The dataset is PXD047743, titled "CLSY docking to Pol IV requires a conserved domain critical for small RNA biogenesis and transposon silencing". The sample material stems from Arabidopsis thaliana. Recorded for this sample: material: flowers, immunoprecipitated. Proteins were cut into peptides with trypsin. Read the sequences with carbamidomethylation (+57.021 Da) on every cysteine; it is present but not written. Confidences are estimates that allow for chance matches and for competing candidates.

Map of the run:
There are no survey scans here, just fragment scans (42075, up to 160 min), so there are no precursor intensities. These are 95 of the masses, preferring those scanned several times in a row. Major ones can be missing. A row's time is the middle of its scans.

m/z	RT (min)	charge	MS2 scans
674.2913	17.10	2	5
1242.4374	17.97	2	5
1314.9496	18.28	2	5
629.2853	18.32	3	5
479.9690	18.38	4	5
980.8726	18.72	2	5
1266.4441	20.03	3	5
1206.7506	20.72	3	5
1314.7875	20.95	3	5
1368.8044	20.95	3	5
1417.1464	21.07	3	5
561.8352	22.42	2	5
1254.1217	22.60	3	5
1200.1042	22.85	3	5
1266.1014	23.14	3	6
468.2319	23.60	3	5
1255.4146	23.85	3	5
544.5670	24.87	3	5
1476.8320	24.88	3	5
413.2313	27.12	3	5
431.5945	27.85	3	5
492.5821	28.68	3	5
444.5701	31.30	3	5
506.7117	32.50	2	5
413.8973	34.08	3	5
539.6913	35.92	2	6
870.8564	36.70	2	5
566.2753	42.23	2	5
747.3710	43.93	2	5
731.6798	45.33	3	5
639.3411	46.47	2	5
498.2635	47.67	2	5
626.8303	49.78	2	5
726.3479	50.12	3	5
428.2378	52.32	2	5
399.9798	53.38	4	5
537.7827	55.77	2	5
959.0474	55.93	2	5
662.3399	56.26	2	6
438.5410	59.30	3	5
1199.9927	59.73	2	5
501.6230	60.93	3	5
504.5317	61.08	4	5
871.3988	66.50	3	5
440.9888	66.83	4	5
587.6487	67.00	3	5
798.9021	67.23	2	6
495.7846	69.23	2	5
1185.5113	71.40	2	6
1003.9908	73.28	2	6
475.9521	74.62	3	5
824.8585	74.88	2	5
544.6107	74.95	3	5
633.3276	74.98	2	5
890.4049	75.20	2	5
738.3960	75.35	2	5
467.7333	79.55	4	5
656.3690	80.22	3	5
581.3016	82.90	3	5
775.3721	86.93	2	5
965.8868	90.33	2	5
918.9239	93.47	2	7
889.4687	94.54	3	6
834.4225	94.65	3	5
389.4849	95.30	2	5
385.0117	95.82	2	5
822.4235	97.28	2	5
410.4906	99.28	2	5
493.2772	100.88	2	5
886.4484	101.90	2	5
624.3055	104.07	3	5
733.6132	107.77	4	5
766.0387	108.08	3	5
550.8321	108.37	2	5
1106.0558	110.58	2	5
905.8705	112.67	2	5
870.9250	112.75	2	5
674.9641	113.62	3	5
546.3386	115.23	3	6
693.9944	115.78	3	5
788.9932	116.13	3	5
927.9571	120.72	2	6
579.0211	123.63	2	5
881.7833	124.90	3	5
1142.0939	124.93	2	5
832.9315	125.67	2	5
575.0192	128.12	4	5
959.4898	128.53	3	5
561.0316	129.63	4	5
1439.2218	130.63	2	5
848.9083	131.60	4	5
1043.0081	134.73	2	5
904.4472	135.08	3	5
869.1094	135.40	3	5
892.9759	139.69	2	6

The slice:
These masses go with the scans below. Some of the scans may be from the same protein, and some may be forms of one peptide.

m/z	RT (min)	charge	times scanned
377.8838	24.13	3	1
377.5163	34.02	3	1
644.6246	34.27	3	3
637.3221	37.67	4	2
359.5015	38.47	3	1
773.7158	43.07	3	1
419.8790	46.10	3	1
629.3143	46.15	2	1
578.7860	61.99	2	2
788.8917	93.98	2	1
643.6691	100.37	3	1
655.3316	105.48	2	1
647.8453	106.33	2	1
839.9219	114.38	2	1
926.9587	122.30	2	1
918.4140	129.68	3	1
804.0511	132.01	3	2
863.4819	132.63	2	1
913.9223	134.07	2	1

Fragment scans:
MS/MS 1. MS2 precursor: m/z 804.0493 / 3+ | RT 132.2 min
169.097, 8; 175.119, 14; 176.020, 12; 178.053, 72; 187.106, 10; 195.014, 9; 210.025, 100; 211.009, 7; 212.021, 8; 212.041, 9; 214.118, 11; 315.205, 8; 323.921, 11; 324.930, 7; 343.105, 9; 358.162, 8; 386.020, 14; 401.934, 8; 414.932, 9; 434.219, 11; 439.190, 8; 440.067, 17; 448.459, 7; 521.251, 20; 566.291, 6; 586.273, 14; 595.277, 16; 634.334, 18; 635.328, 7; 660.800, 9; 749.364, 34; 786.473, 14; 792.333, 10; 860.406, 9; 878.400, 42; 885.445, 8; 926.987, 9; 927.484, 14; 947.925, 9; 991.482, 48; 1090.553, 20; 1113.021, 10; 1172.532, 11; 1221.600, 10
Likeliest peptide: QAANAKEFAEEMVLEDISMQR (prob. 90%)
Identified fragments: 991.482 is y(8), 878.400 is y(7), 749.364 is y(6), 521.251 is y(4), 1090.553 is y(9), 634.334 is y(5), 595.277 is b(11)++, 175.119 is y(1), 586.273 is b(11)-H2O++, 434.219 is y(3), 1172.532 is b(11)-NH3, 1221.600 is y(10), 860.406 is y(7)-H2O, 660.800 is b(12)++, 439.190 is b(5)-NH3, 358.162 is internal LED

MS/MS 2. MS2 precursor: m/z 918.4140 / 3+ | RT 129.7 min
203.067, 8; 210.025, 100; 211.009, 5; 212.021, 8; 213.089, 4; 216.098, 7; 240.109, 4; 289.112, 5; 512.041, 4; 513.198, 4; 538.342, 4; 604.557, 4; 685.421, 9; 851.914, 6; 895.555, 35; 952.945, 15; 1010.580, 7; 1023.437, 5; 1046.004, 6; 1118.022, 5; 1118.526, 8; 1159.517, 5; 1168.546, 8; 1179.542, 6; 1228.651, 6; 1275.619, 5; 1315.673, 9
Likeliest peptide: SDSQTGSSVSDGSDQSSMDPIFHLLR (prob. 90%)
Identified fragments: 895.555 is y(7), 952.945 is y(17)++, 1315.673 is y(11), 685.421 is y(5), 1168.546 is y(22)++, 203.067 is b(2), 1118.526 is y(21)++ M+1, 216.098 is internal SQ, 1010.580 is y(8), 1046.004 is y(19)++, 851.914 is y(15)++, 1228.651 is y(10), 1118.022 is y(21)++, 538.342 is y(4), 213.089 is internal DP

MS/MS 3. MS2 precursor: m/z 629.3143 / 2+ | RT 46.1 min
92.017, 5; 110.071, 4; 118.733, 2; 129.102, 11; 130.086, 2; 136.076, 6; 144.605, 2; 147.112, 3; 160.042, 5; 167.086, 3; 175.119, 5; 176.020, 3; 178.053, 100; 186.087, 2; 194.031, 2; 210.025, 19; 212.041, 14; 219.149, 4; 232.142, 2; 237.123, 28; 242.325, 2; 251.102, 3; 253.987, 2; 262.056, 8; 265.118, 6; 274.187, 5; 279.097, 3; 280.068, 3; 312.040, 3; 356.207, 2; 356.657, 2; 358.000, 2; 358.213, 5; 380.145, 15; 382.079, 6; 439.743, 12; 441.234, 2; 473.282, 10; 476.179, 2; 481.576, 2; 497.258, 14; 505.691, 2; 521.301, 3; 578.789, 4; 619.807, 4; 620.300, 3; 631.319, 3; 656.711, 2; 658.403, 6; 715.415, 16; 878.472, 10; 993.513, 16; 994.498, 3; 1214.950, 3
Likeliest peptide: TYDYGGKGAIGR (prob. 99%)
Identified fragments: 237.123 is a(2), 993.513 is y(10), 715.415 is y(8), 380.145 is b(3), 497.258 is y(10)++, 439.743 is y(9)++, 473.282 is y(5), 878.472 is y(9), 265.118 is b(2), 658.403 is y(7), 136.076 is Y immonium, 175.119 is y(1), 358.213 is y(8)++, 578.789 is y(11)++, 620.300 is parent-H2O++, 232.142 is y(2)

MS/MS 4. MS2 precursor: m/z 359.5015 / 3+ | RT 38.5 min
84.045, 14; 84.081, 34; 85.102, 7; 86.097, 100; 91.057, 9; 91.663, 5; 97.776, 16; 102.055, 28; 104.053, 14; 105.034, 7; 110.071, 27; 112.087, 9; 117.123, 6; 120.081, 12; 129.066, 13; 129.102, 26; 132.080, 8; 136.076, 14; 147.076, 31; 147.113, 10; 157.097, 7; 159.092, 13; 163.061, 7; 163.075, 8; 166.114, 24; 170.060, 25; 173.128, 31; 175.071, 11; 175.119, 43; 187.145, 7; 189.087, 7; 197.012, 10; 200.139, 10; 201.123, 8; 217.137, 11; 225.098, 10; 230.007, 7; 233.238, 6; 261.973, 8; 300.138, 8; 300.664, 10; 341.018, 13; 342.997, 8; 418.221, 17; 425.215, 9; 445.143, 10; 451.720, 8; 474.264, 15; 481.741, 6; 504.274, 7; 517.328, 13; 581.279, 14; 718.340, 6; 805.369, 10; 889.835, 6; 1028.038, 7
Likeliest peptide: SSPSHYGWR (prob. 99%)
Identified fragments: 175.119 is y(1), 147.076 is a(2), 110.071 is H immonium, 418.221 is y(3), 581.279 is y(4), 136.076 is Y immonium, 159.092 is W immonium, 175.071 is b(2), 805.369 is y(6), 112.087 is R-NH3 immonium, 451.720 is y(7)++, 718.340 is y(5)

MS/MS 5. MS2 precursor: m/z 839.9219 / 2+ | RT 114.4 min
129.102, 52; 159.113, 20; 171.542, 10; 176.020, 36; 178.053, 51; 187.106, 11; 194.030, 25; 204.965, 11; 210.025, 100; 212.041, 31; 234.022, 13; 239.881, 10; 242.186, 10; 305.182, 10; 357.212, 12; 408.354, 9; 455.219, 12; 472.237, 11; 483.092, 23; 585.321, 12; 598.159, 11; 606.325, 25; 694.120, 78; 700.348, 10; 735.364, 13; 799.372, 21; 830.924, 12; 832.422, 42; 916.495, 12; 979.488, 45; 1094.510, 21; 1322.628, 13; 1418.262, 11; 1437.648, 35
Likeliest peptide: KLDDIDFPEGPFGTK (prob. 99%)
Identified fragments: 129.102 is y(1)-H2O, 979.488 is y(9), 832.422 is y(8), 1437.648 is y(13), 606.325 is y(6), 1094.510 is y(10), 735.364 is y(7), 1322.628 is y(12), 585.321 is b(5), 357.212 is b(3), 455.219 is b(4)-NH3, 472.237 is b(4), 700.348 is b(6), 242.186 is b(2), 305.182 is y(3)

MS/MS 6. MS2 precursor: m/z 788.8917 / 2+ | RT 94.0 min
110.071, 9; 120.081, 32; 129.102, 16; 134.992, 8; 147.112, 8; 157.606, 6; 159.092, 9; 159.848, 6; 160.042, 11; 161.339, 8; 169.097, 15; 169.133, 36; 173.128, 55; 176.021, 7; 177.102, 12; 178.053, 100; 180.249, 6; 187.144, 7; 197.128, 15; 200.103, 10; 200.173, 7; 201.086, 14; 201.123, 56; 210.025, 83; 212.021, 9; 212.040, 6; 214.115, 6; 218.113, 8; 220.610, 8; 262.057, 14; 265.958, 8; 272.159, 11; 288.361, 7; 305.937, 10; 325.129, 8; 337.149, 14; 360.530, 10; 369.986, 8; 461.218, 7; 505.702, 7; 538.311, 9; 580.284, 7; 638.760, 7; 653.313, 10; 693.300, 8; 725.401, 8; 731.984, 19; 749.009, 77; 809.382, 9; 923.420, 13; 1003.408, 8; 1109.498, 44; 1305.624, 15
Likeliest peptide: TVAPVWNSNKDFQA (prob. 90%)
Identified fragments: 201.123 is b(2), 173.128 is a(2), 1109.498 is y(9), 120.081 is F immonium, 1305.624 is y(11), 201.086 is y(2)-NH3, 923.420 is y(8), 272.159 is b(3), 653.313 is y(11)++, 200.103 is y(2)-H2O, 809.382 is y(7), 159.092 is W immonium, 218.113 is y(2)

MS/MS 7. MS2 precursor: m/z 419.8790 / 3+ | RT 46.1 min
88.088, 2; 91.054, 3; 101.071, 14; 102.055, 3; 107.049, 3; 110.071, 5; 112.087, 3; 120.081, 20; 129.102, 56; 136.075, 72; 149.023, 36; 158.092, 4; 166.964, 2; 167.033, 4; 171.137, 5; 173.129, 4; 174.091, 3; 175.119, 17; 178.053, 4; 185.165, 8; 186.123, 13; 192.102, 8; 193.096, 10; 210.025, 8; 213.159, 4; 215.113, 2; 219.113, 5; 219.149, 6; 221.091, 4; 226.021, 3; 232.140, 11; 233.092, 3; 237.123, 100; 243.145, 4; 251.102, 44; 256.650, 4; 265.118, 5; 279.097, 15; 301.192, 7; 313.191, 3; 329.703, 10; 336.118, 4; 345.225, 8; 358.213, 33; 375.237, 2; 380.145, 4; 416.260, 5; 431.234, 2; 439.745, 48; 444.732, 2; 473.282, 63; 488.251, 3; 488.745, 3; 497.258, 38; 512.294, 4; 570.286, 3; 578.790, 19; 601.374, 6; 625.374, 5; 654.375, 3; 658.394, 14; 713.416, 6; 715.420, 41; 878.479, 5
Same neutral mass as scan 3, in a different charge state and at about the same time. Shared peaks include scan 3's y(5), y(7), y(8), y(8)++, y(9), y(9)++, y(10)++ and y(11)++.
Likeliest peptide: TYDYGGKGAIGR (prob. 99%)
Identified fragments: 237.123 is a(2), 136.075 is Y immonium, 473.282 is y(5), 439.745 is y(9)++, 251.102 is internal YD-CO, 715.420 is y(8), 497.258 is y(10)++, 358.213 is y(8)++, 578.790 is y(11)++, 175.119 is y(1), 279.097 is internal YD, 658.394 is y(7), 186.123 is internal GK, 232.140 is y(2), 193.096 is internal YG-CO, 329.703 is y(7)++, 345.225 is y(3), 301.192 is y(6)++, 601.374 is y(6), 878.479 is y(9), 416.260 is y(4), 265.118 is b(2), 158.092 is y(1)-NH3, 243.145 is internal GGK, 336.118 is internal DYG, 380.145 is b(3), 221.091 is internal YG, 488.745 is y(10)-NH3++, 112.087 is R-NH3 immonium, 488.251 is y(10)-H2O++, 431.234 is y(9)-NH3++, 215.113 is y(2)-NH3

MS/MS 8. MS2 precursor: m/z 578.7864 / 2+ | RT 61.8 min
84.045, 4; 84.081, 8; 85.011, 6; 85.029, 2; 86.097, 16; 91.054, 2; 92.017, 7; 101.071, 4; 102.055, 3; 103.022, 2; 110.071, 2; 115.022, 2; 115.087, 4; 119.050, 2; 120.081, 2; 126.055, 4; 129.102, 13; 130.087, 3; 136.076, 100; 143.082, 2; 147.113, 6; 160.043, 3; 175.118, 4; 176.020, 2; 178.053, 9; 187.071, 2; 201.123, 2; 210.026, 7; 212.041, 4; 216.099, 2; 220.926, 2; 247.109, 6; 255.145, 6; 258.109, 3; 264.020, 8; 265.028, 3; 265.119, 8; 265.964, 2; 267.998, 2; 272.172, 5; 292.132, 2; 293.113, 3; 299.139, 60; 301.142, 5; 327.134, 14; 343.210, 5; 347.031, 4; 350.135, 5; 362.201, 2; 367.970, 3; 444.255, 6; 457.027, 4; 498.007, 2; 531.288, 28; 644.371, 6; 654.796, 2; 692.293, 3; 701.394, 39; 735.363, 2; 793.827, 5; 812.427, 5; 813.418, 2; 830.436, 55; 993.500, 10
Likeliest peptide: YYEGISTAPR (prob. 99%)
Identified fragments: 136.076 is Y immonium, 299.139 is a(2), 830.436 is y(8), 701.394 is y(7), 531.288 is y(5), 86.097 is L/I immonium, 327.134 is b(2), 993.500 is y(9), 265.119 is internal YE-CO, 444.255 is y(4), 644.371 is y(6), 255.145 is y(2)-NH3, 812.427 is y(8)-H2O, 350.135 is internal YEG, 272.172 is y(2), 343.210 is y(3), 84.045 is E-H2O immonium, 175.118 is y(1), 293.113 is internal YE, 102.055 is E immonium, 187.071 is internal EG, 813.418 is y(8)-NH3, 201.123 is internal IS

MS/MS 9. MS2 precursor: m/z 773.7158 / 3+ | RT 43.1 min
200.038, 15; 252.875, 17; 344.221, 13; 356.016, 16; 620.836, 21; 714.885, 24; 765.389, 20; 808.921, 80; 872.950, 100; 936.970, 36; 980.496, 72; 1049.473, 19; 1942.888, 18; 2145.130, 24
Likeliest peptide: GSSQSQQSTSTGSSTARPGLAAPR (prob. 90%)
Identified fragments: 872.950 is y(18)++, 808.921 is y(17)++, 980.496 is y(20)++, 936.970 is y(19)++, 714.885 is y(15)++, 620.836 is y(13)++

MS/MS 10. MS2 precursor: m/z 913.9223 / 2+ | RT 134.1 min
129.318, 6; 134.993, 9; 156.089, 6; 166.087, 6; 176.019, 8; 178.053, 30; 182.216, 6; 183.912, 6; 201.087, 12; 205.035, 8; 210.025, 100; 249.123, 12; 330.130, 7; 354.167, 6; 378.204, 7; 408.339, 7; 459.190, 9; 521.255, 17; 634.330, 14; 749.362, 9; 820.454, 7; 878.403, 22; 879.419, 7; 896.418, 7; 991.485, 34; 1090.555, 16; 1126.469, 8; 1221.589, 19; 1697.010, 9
Relative to scan 1, this peptide measures about 583.30 Da lighter. Recurring here: scan 1's y(4), y(5), y(6), y(7), y(8), y(9) and y(10).
Likeliest peptide: EFAEEMVLEDISMQR (prob. 99%)
Identified fragments: 991.485 is y(8), 878.403 is y(7), 1221.589 is y(10), 521.255 is y(4), 1090.555 is y(9), 634.330 is y(5), 249.123 is a(2), 459.190 is b(4)-H2O, 749.362 is y(6), 330.130 is internal AEE

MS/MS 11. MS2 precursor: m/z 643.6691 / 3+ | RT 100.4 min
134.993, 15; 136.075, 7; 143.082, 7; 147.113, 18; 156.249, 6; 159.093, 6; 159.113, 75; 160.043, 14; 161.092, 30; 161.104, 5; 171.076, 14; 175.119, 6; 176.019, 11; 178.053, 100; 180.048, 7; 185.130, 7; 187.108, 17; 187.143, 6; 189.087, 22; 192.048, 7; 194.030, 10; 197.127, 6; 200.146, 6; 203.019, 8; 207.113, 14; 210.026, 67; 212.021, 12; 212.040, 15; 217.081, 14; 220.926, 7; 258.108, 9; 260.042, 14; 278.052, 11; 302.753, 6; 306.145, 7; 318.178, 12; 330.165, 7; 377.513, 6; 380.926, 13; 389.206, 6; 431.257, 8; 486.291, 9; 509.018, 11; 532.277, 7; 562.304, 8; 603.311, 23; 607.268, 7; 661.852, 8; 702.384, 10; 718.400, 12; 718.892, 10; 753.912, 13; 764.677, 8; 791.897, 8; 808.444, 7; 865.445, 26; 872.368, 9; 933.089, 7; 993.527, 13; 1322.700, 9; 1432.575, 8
Likeliest peptide: TSSFALTEVKYVAGDNVK (prob. 99%)
Identified fragments: 161.092 is a(2), 865.445 is y(8), 603.311 is y(6), 189.087 is b(2), 147.113 is y(1), 171.076 is b(2)-H2O, 753.912 is y(14)++, 993.527 is y(9), 718.400 is y(13)++, 702.384 is y(7), 258.108 is b(3)-H2O, 1322.700 is y(12), 661.852 is y(12)++, 330.165 is internal TEV, 532.277 is y(5), 136.075 is Y immonium, 306.145 is internal SFA

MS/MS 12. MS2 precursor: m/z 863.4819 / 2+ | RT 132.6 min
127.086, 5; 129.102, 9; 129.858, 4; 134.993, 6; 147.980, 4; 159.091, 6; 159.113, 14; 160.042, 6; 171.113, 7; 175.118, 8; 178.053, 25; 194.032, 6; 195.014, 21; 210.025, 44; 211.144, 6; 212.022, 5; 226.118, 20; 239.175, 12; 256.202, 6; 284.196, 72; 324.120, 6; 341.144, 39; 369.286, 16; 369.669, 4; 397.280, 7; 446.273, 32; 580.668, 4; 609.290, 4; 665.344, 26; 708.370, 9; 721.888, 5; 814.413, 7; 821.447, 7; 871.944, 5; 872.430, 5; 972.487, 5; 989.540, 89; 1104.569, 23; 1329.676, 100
Likeliest peptide: LGIIPQDPALFDGTIR (prob. 99%)
Identified fragments: 1329.676 is y(12), 989.540 is y(9), 284.196 is b(3), 341.144 is internal PQD, 446.273 is y(4), 665.344 is y(12)++, 1104.569 is y(10), 226.118 is internal PQ, 369.286 is a(4), 708.370 is y(6), 175.118 is y(1), 397.280 is b(4), 821.447 is y(7), 171.113 is b(2), 256.202 is a(3), 211.144 is internal IP, 721.888 is y(13)++

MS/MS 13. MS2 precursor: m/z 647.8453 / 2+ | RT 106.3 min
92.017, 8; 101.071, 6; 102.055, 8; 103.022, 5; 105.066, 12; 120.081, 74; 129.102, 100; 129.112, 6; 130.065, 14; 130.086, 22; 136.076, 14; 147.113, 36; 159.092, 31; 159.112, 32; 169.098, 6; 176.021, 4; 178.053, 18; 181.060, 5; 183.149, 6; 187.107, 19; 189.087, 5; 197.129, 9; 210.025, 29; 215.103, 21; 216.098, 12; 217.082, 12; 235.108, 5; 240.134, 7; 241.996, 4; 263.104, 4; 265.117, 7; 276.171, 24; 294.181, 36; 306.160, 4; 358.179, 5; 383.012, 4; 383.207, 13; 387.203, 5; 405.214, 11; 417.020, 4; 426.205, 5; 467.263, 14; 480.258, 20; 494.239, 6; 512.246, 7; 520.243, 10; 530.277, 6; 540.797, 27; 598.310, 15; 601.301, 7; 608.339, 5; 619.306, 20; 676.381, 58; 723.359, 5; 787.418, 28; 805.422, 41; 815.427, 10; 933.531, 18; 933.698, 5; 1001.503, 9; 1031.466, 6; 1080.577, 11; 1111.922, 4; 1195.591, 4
Likeliest peptide: VDFKEPVWFK (prob. 99%)
Identified fragments: 129.102 is y(1)-H2O, 120.081 is F immonium, 676.381 is y(5), 805.422 is y(6), 294.181 is y(2), 147.113 is y(1), 159.092 is W immonium, 787.418 is y(6)-H2O, 540.797 is y(8)++, 276.171 is y(2)-H2O, 130.086 is y(1)-NH3, 215.103 is b(2), 619.306 is b(5), 480.258 is y(3), 187.107 is a(2), 598.310 is y(9)++, 467.263 is y(7)++, 383.207 is internal PVW, 405.214 is internal FKE, 1080.577 is y(8), 520.243 is internal DFKE, 815.427 is b(7), 1001.503 is b(8), 197.129 is internal PV, 102.055 is E immonium, 601.301 is b(5)-H2O, 512.246 is internal EPVW, 530.277 is internal PVWF, 235.108 is internal DF-CO, 387.203 is internal FKE-H2O, 263.104 is internal DF

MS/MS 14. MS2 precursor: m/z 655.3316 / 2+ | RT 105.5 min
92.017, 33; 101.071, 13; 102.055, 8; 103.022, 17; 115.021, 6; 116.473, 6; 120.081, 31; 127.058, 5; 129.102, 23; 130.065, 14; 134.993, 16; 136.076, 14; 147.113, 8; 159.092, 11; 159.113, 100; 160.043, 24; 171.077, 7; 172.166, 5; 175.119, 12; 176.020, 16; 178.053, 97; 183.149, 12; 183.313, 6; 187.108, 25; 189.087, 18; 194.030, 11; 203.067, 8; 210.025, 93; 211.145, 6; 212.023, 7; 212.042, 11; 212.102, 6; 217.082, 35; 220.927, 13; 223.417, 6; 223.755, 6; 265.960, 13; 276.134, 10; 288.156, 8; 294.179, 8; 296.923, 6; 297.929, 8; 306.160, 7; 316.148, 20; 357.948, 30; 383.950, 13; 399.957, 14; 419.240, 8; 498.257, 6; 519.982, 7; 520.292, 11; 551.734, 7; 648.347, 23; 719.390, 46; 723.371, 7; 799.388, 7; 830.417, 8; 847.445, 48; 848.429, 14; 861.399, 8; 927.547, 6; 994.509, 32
Likeliest peptide: SDIFQAQTLMR (prob. 99%)
Identified fragments: 847.445 is y(7), 719.390 is y(6), 994.509 is y(8), 120.081 is F immonium, 648.347 is y(5), 316.148 is b(3), 101.071 is Q immonium, 175.119 is y(1), 520.292 is y(4), 419.240 is y(3), 830.417 is y(7)-NH3, 203.067 is b(2), 288.156 is a(3), 306.160 is y(2)

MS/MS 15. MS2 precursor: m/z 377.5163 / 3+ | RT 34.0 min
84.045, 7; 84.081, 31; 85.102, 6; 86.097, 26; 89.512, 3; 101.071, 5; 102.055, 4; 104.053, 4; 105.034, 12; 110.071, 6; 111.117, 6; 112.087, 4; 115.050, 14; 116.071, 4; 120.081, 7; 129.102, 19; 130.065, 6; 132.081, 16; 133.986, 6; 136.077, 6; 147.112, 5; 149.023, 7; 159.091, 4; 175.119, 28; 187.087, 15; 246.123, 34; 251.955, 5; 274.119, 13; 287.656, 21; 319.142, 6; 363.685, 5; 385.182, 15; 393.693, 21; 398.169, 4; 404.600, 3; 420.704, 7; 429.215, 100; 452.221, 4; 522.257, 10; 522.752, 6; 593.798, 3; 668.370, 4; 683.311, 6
Likeliest peptide: SWAPDRQDR (prob. 99%)
Identified fragments: 429.215 is y(7)++, 246.123 is a(2), 175.119 is y(1), 287.656 is y(4)++, 393.693 is y(6)++, 385.182 is y(6)-NH3++, 274.119 is b(2), 522.257 is y(8)++, 420.704 is y(7)-NH3++, 84.045 is Q-NH3 immonium, 101.071 is Q immonium, 112.087 is R-NH3 immonium, 159.091 is W immonium

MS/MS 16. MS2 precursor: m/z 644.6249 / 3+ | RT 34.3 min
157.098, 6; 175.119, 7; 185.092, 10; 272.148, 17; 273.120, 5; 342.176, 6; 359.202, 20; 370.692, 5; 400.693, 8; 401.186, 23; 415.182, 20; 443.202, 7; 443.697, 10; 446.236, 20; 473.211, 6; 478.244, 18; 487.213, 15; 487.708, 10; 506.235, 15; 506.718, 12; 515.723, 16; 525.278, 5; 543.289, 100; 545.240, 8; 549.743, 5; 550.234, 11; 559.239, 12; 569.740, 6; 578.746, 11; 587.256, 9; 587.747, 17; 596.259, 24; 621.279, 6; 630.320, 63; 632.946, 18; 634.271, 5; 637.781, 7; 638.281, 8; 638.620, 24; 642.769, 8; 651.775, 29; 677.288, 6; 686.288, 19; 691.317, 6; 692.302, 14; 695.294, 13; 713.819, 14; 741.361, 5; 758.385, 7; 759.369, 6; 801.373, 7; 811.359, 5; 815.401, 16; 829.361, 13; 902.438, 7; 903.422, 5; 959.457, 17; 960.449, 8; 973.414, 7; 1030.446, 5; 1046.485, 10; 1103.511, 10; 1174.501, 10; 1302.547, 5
Likeliest peptide: no confident match

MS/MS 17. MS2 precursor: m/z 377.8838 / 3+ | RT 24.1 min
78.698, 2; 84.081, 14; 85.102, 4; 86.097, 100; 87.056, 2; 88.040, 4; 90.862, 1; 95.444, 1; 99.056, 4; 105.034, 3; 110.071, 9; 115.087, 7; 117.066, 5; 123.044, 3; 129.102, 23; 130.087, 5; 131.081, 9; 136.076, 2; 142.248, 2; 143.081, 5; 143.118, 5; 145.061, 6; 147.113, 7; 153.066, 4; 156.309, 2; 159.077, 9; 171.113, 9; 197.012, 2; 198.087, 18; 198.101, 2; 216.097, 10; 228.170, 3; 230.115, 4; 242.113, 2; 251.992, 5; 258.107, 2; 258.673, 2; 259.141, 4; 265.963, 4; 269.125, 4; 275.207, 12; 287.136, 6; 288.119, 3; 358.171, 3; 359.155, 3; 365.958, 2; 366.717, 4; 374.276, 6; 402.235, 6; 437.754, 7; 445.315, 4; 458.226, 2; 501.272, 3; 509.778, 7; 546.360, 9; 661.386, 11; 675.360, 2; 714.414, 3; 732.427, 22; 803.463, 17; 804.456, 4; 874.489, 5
Likeliest peptide: IGSAAADTAVKK (prob. 99%)
Identified fragments: 86.097 is L/I immonium, 129.102 is y(1)-H2O, 732.427 is y(7), 198.087 is internal GSA-H2O, 803.463 is y(8), 84.081 is K-NH3 immonium, 275.207 is y(2), 661.386 is y(6), 216.097 is internal GSA, 171.113 is b(2), 546.360 is y(5), 131.081 is internal SA-CO, 159.077 is internal SA, 147.113 is y(1), 509.778 is y(11)++, 437.754 is y(9)++, 115.087 is internal AA-CO, 287.136 is internal GSAA, 402.235 is y(8)++, 145.061 is internal GS, 374.276 is y(3), 143.081 is internal AA, 117.066 is internal GS-CO, 143.118 is a(2), 874.489 is y(9), 130.087 is y(1)-NH3, 445.315 is y(4), 230.115 is internal SAA, 88.040 is D immonium, 366.717 is y(7)++, 288.119 is internal ADT, 501.272 is y(11)-NH3++, 714.414 is y(7)-H2O, 359.155 is internal AADT, 228.170 is internal VK, 258.107 is internal AAD

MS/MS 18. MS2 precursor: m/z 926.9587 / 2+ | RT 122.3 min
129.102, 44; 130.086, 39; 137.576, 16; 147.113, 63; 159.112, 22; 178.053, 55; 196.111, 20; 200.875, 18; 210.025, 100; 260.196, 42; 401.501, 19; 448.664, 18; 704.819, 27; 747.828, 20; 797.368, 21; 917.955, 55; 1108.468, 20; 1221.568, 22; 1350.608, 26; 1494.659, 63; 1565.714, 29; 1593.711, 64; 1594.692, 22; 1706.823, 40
Likeliest peptide: EGNDLYREMIESGVIK (prob. 90%)
Identified fragments: 1593.711 is b(14), 147.113 is y(1), 1494.659 is b(13), 917.955 is parent-H2O++, 129.102 is y(1)-H2O, 260.196 is y(2), 1706.823 is b(15), 130.086 is y(1)-NH3, 1350.608 is b(11), 1221.568 is b(10), 797.368 is b(14)++, 1108.468 is b(9), 747.828 is b(13)++

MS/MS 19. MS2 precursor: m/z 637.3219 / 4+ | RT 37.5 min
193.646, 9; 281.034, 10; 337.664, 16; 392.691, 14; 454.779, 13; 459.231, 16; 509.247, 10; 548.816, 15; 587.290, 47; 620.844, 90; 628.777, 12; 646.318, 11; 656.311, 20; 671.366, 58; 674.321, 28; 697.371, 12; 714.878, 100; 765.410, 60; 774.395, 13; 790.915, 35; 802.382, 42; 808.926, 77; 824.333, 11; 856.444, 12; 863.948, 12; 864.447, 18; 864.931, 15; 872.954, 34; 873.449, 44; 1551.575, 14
Relative to scan 9, the neutral mass is about 227.13 Da heavier. Recurring here: scan 9's y(13)++, y(15)++, y(17)++ and y(18)++.
Likeliest peptide: ARGSSQSQQSTSTGSSTARPGLAAPR (prob. 90%)
Identified fragments: 714.878 is y(15)++, 620.844 is y(13)++, 808.926 is y(17)++, 765.410 is y(16)++, 671.366 is y(14)++, 587.290 is b(6), 873.449 is y(18)++ M+1, 802.382 is b(8), 872.954 is y(18)++, 674.321 is b(7), 656.311 is b(7)-H2O, 864.447 is y(18)-NH3++, 337.664 is b(7)++, 459.231 is b(5), 548.816 is y(11)++, 392.691 is b(8)-H2O++, 454.779 is y(9)++, 863.948 is y(18)-H2O++, 509.247 is b(10)++

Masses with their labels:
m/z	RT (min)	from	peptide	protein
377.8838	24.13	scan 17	IGSAAADTAVKK	COX5B-2
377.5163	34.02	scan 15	SWAPDRQDR	CAT3
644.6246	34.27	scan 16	unknown	-
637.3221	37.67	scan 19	ARGSSQSQQSTSTGSSTARPGLAAPR	Protein transport protein Sec61 subunit beta (A0A178UKY9)
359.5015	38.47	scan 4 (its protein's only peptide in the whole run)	SSPSHYGWR	At5g48900 (or a close relative) (rests on one peptide)
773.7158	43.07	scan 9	GSSQSQQSTSTGSSTARPGLAAPR	Protein transport protein Sec61 subunit beta (A0A178UKY9)
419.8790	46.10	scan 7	TYDYGGKGAIGR	At5g08670 (or a close relative)
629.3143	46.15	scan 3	TYDYGGKGAIGR	At5g08670 (or a close relative)
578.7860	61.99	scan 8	YYEGISTAPR	SCI1
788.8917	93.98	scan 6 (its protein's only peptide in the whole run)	TVAPVWNSNKDFQA	UXT3 (rests on one peptide)
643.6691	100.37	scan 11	TSSFALTEVKYVAGDNVK	VHA-D
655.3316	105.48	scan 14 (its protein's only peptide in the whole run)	SDIFQAQTLMR	hypothetical protein (A0A7G2E5P7) (rests on one peptide)
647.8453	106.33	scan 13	VDFKEPVWFK	LHCB3
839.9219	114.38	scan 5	KLDDIDFPEGPFGTK	COX5B-2
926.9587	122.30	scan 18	EGNDLYREMIESGVIK	At5g08670 (or a close relative)
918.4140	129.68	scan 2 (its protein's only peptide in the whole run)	SDSQTGSSVSDGSDQSSMDPIFHLLR	At2g19340 (Q8VYT4) (rests on one peptide)
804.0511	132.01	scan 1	QAANAKEFAEEMVLEDISMQR	VHA-D
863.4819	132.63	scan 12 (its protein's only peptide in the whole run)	LGIIPQDPALFDGTIR	ABCC9 (rests on one peptide)
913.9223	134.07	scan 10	EFAEEMVLEDISMQR	VHA-D

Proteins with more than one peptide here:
- Scans 1, 10 and 11: 3 peptides of V-type proton ATPase subunit D (VHA-D, Q9XGM1). These scans cover residues 65-82 and 218-238 of its 261 residues.
- Scans 3, 7 and 18: 2 peptides of ATP synthase subunit beta-1, mitochondrial (At5g08670, P83483). These scans cover residues 74-85 and 267-282 of its 556 residues. Each could also come from a close relative.
- Scans 5 and 17: 2 peptides of Cytochrome c oxidase subunit 5b-2, mitochondrial (COX5B-2, Q9SSB8). These scans cover residues 54-65 and 90-104 of its 171 residues.
- Scans 9 and 19: 2 peptides of Protein transport protein Sec61 subunit beta (AXX17_At5g59900, A0A178UKY9). These scans cover residues 2-27 of its 109 residues.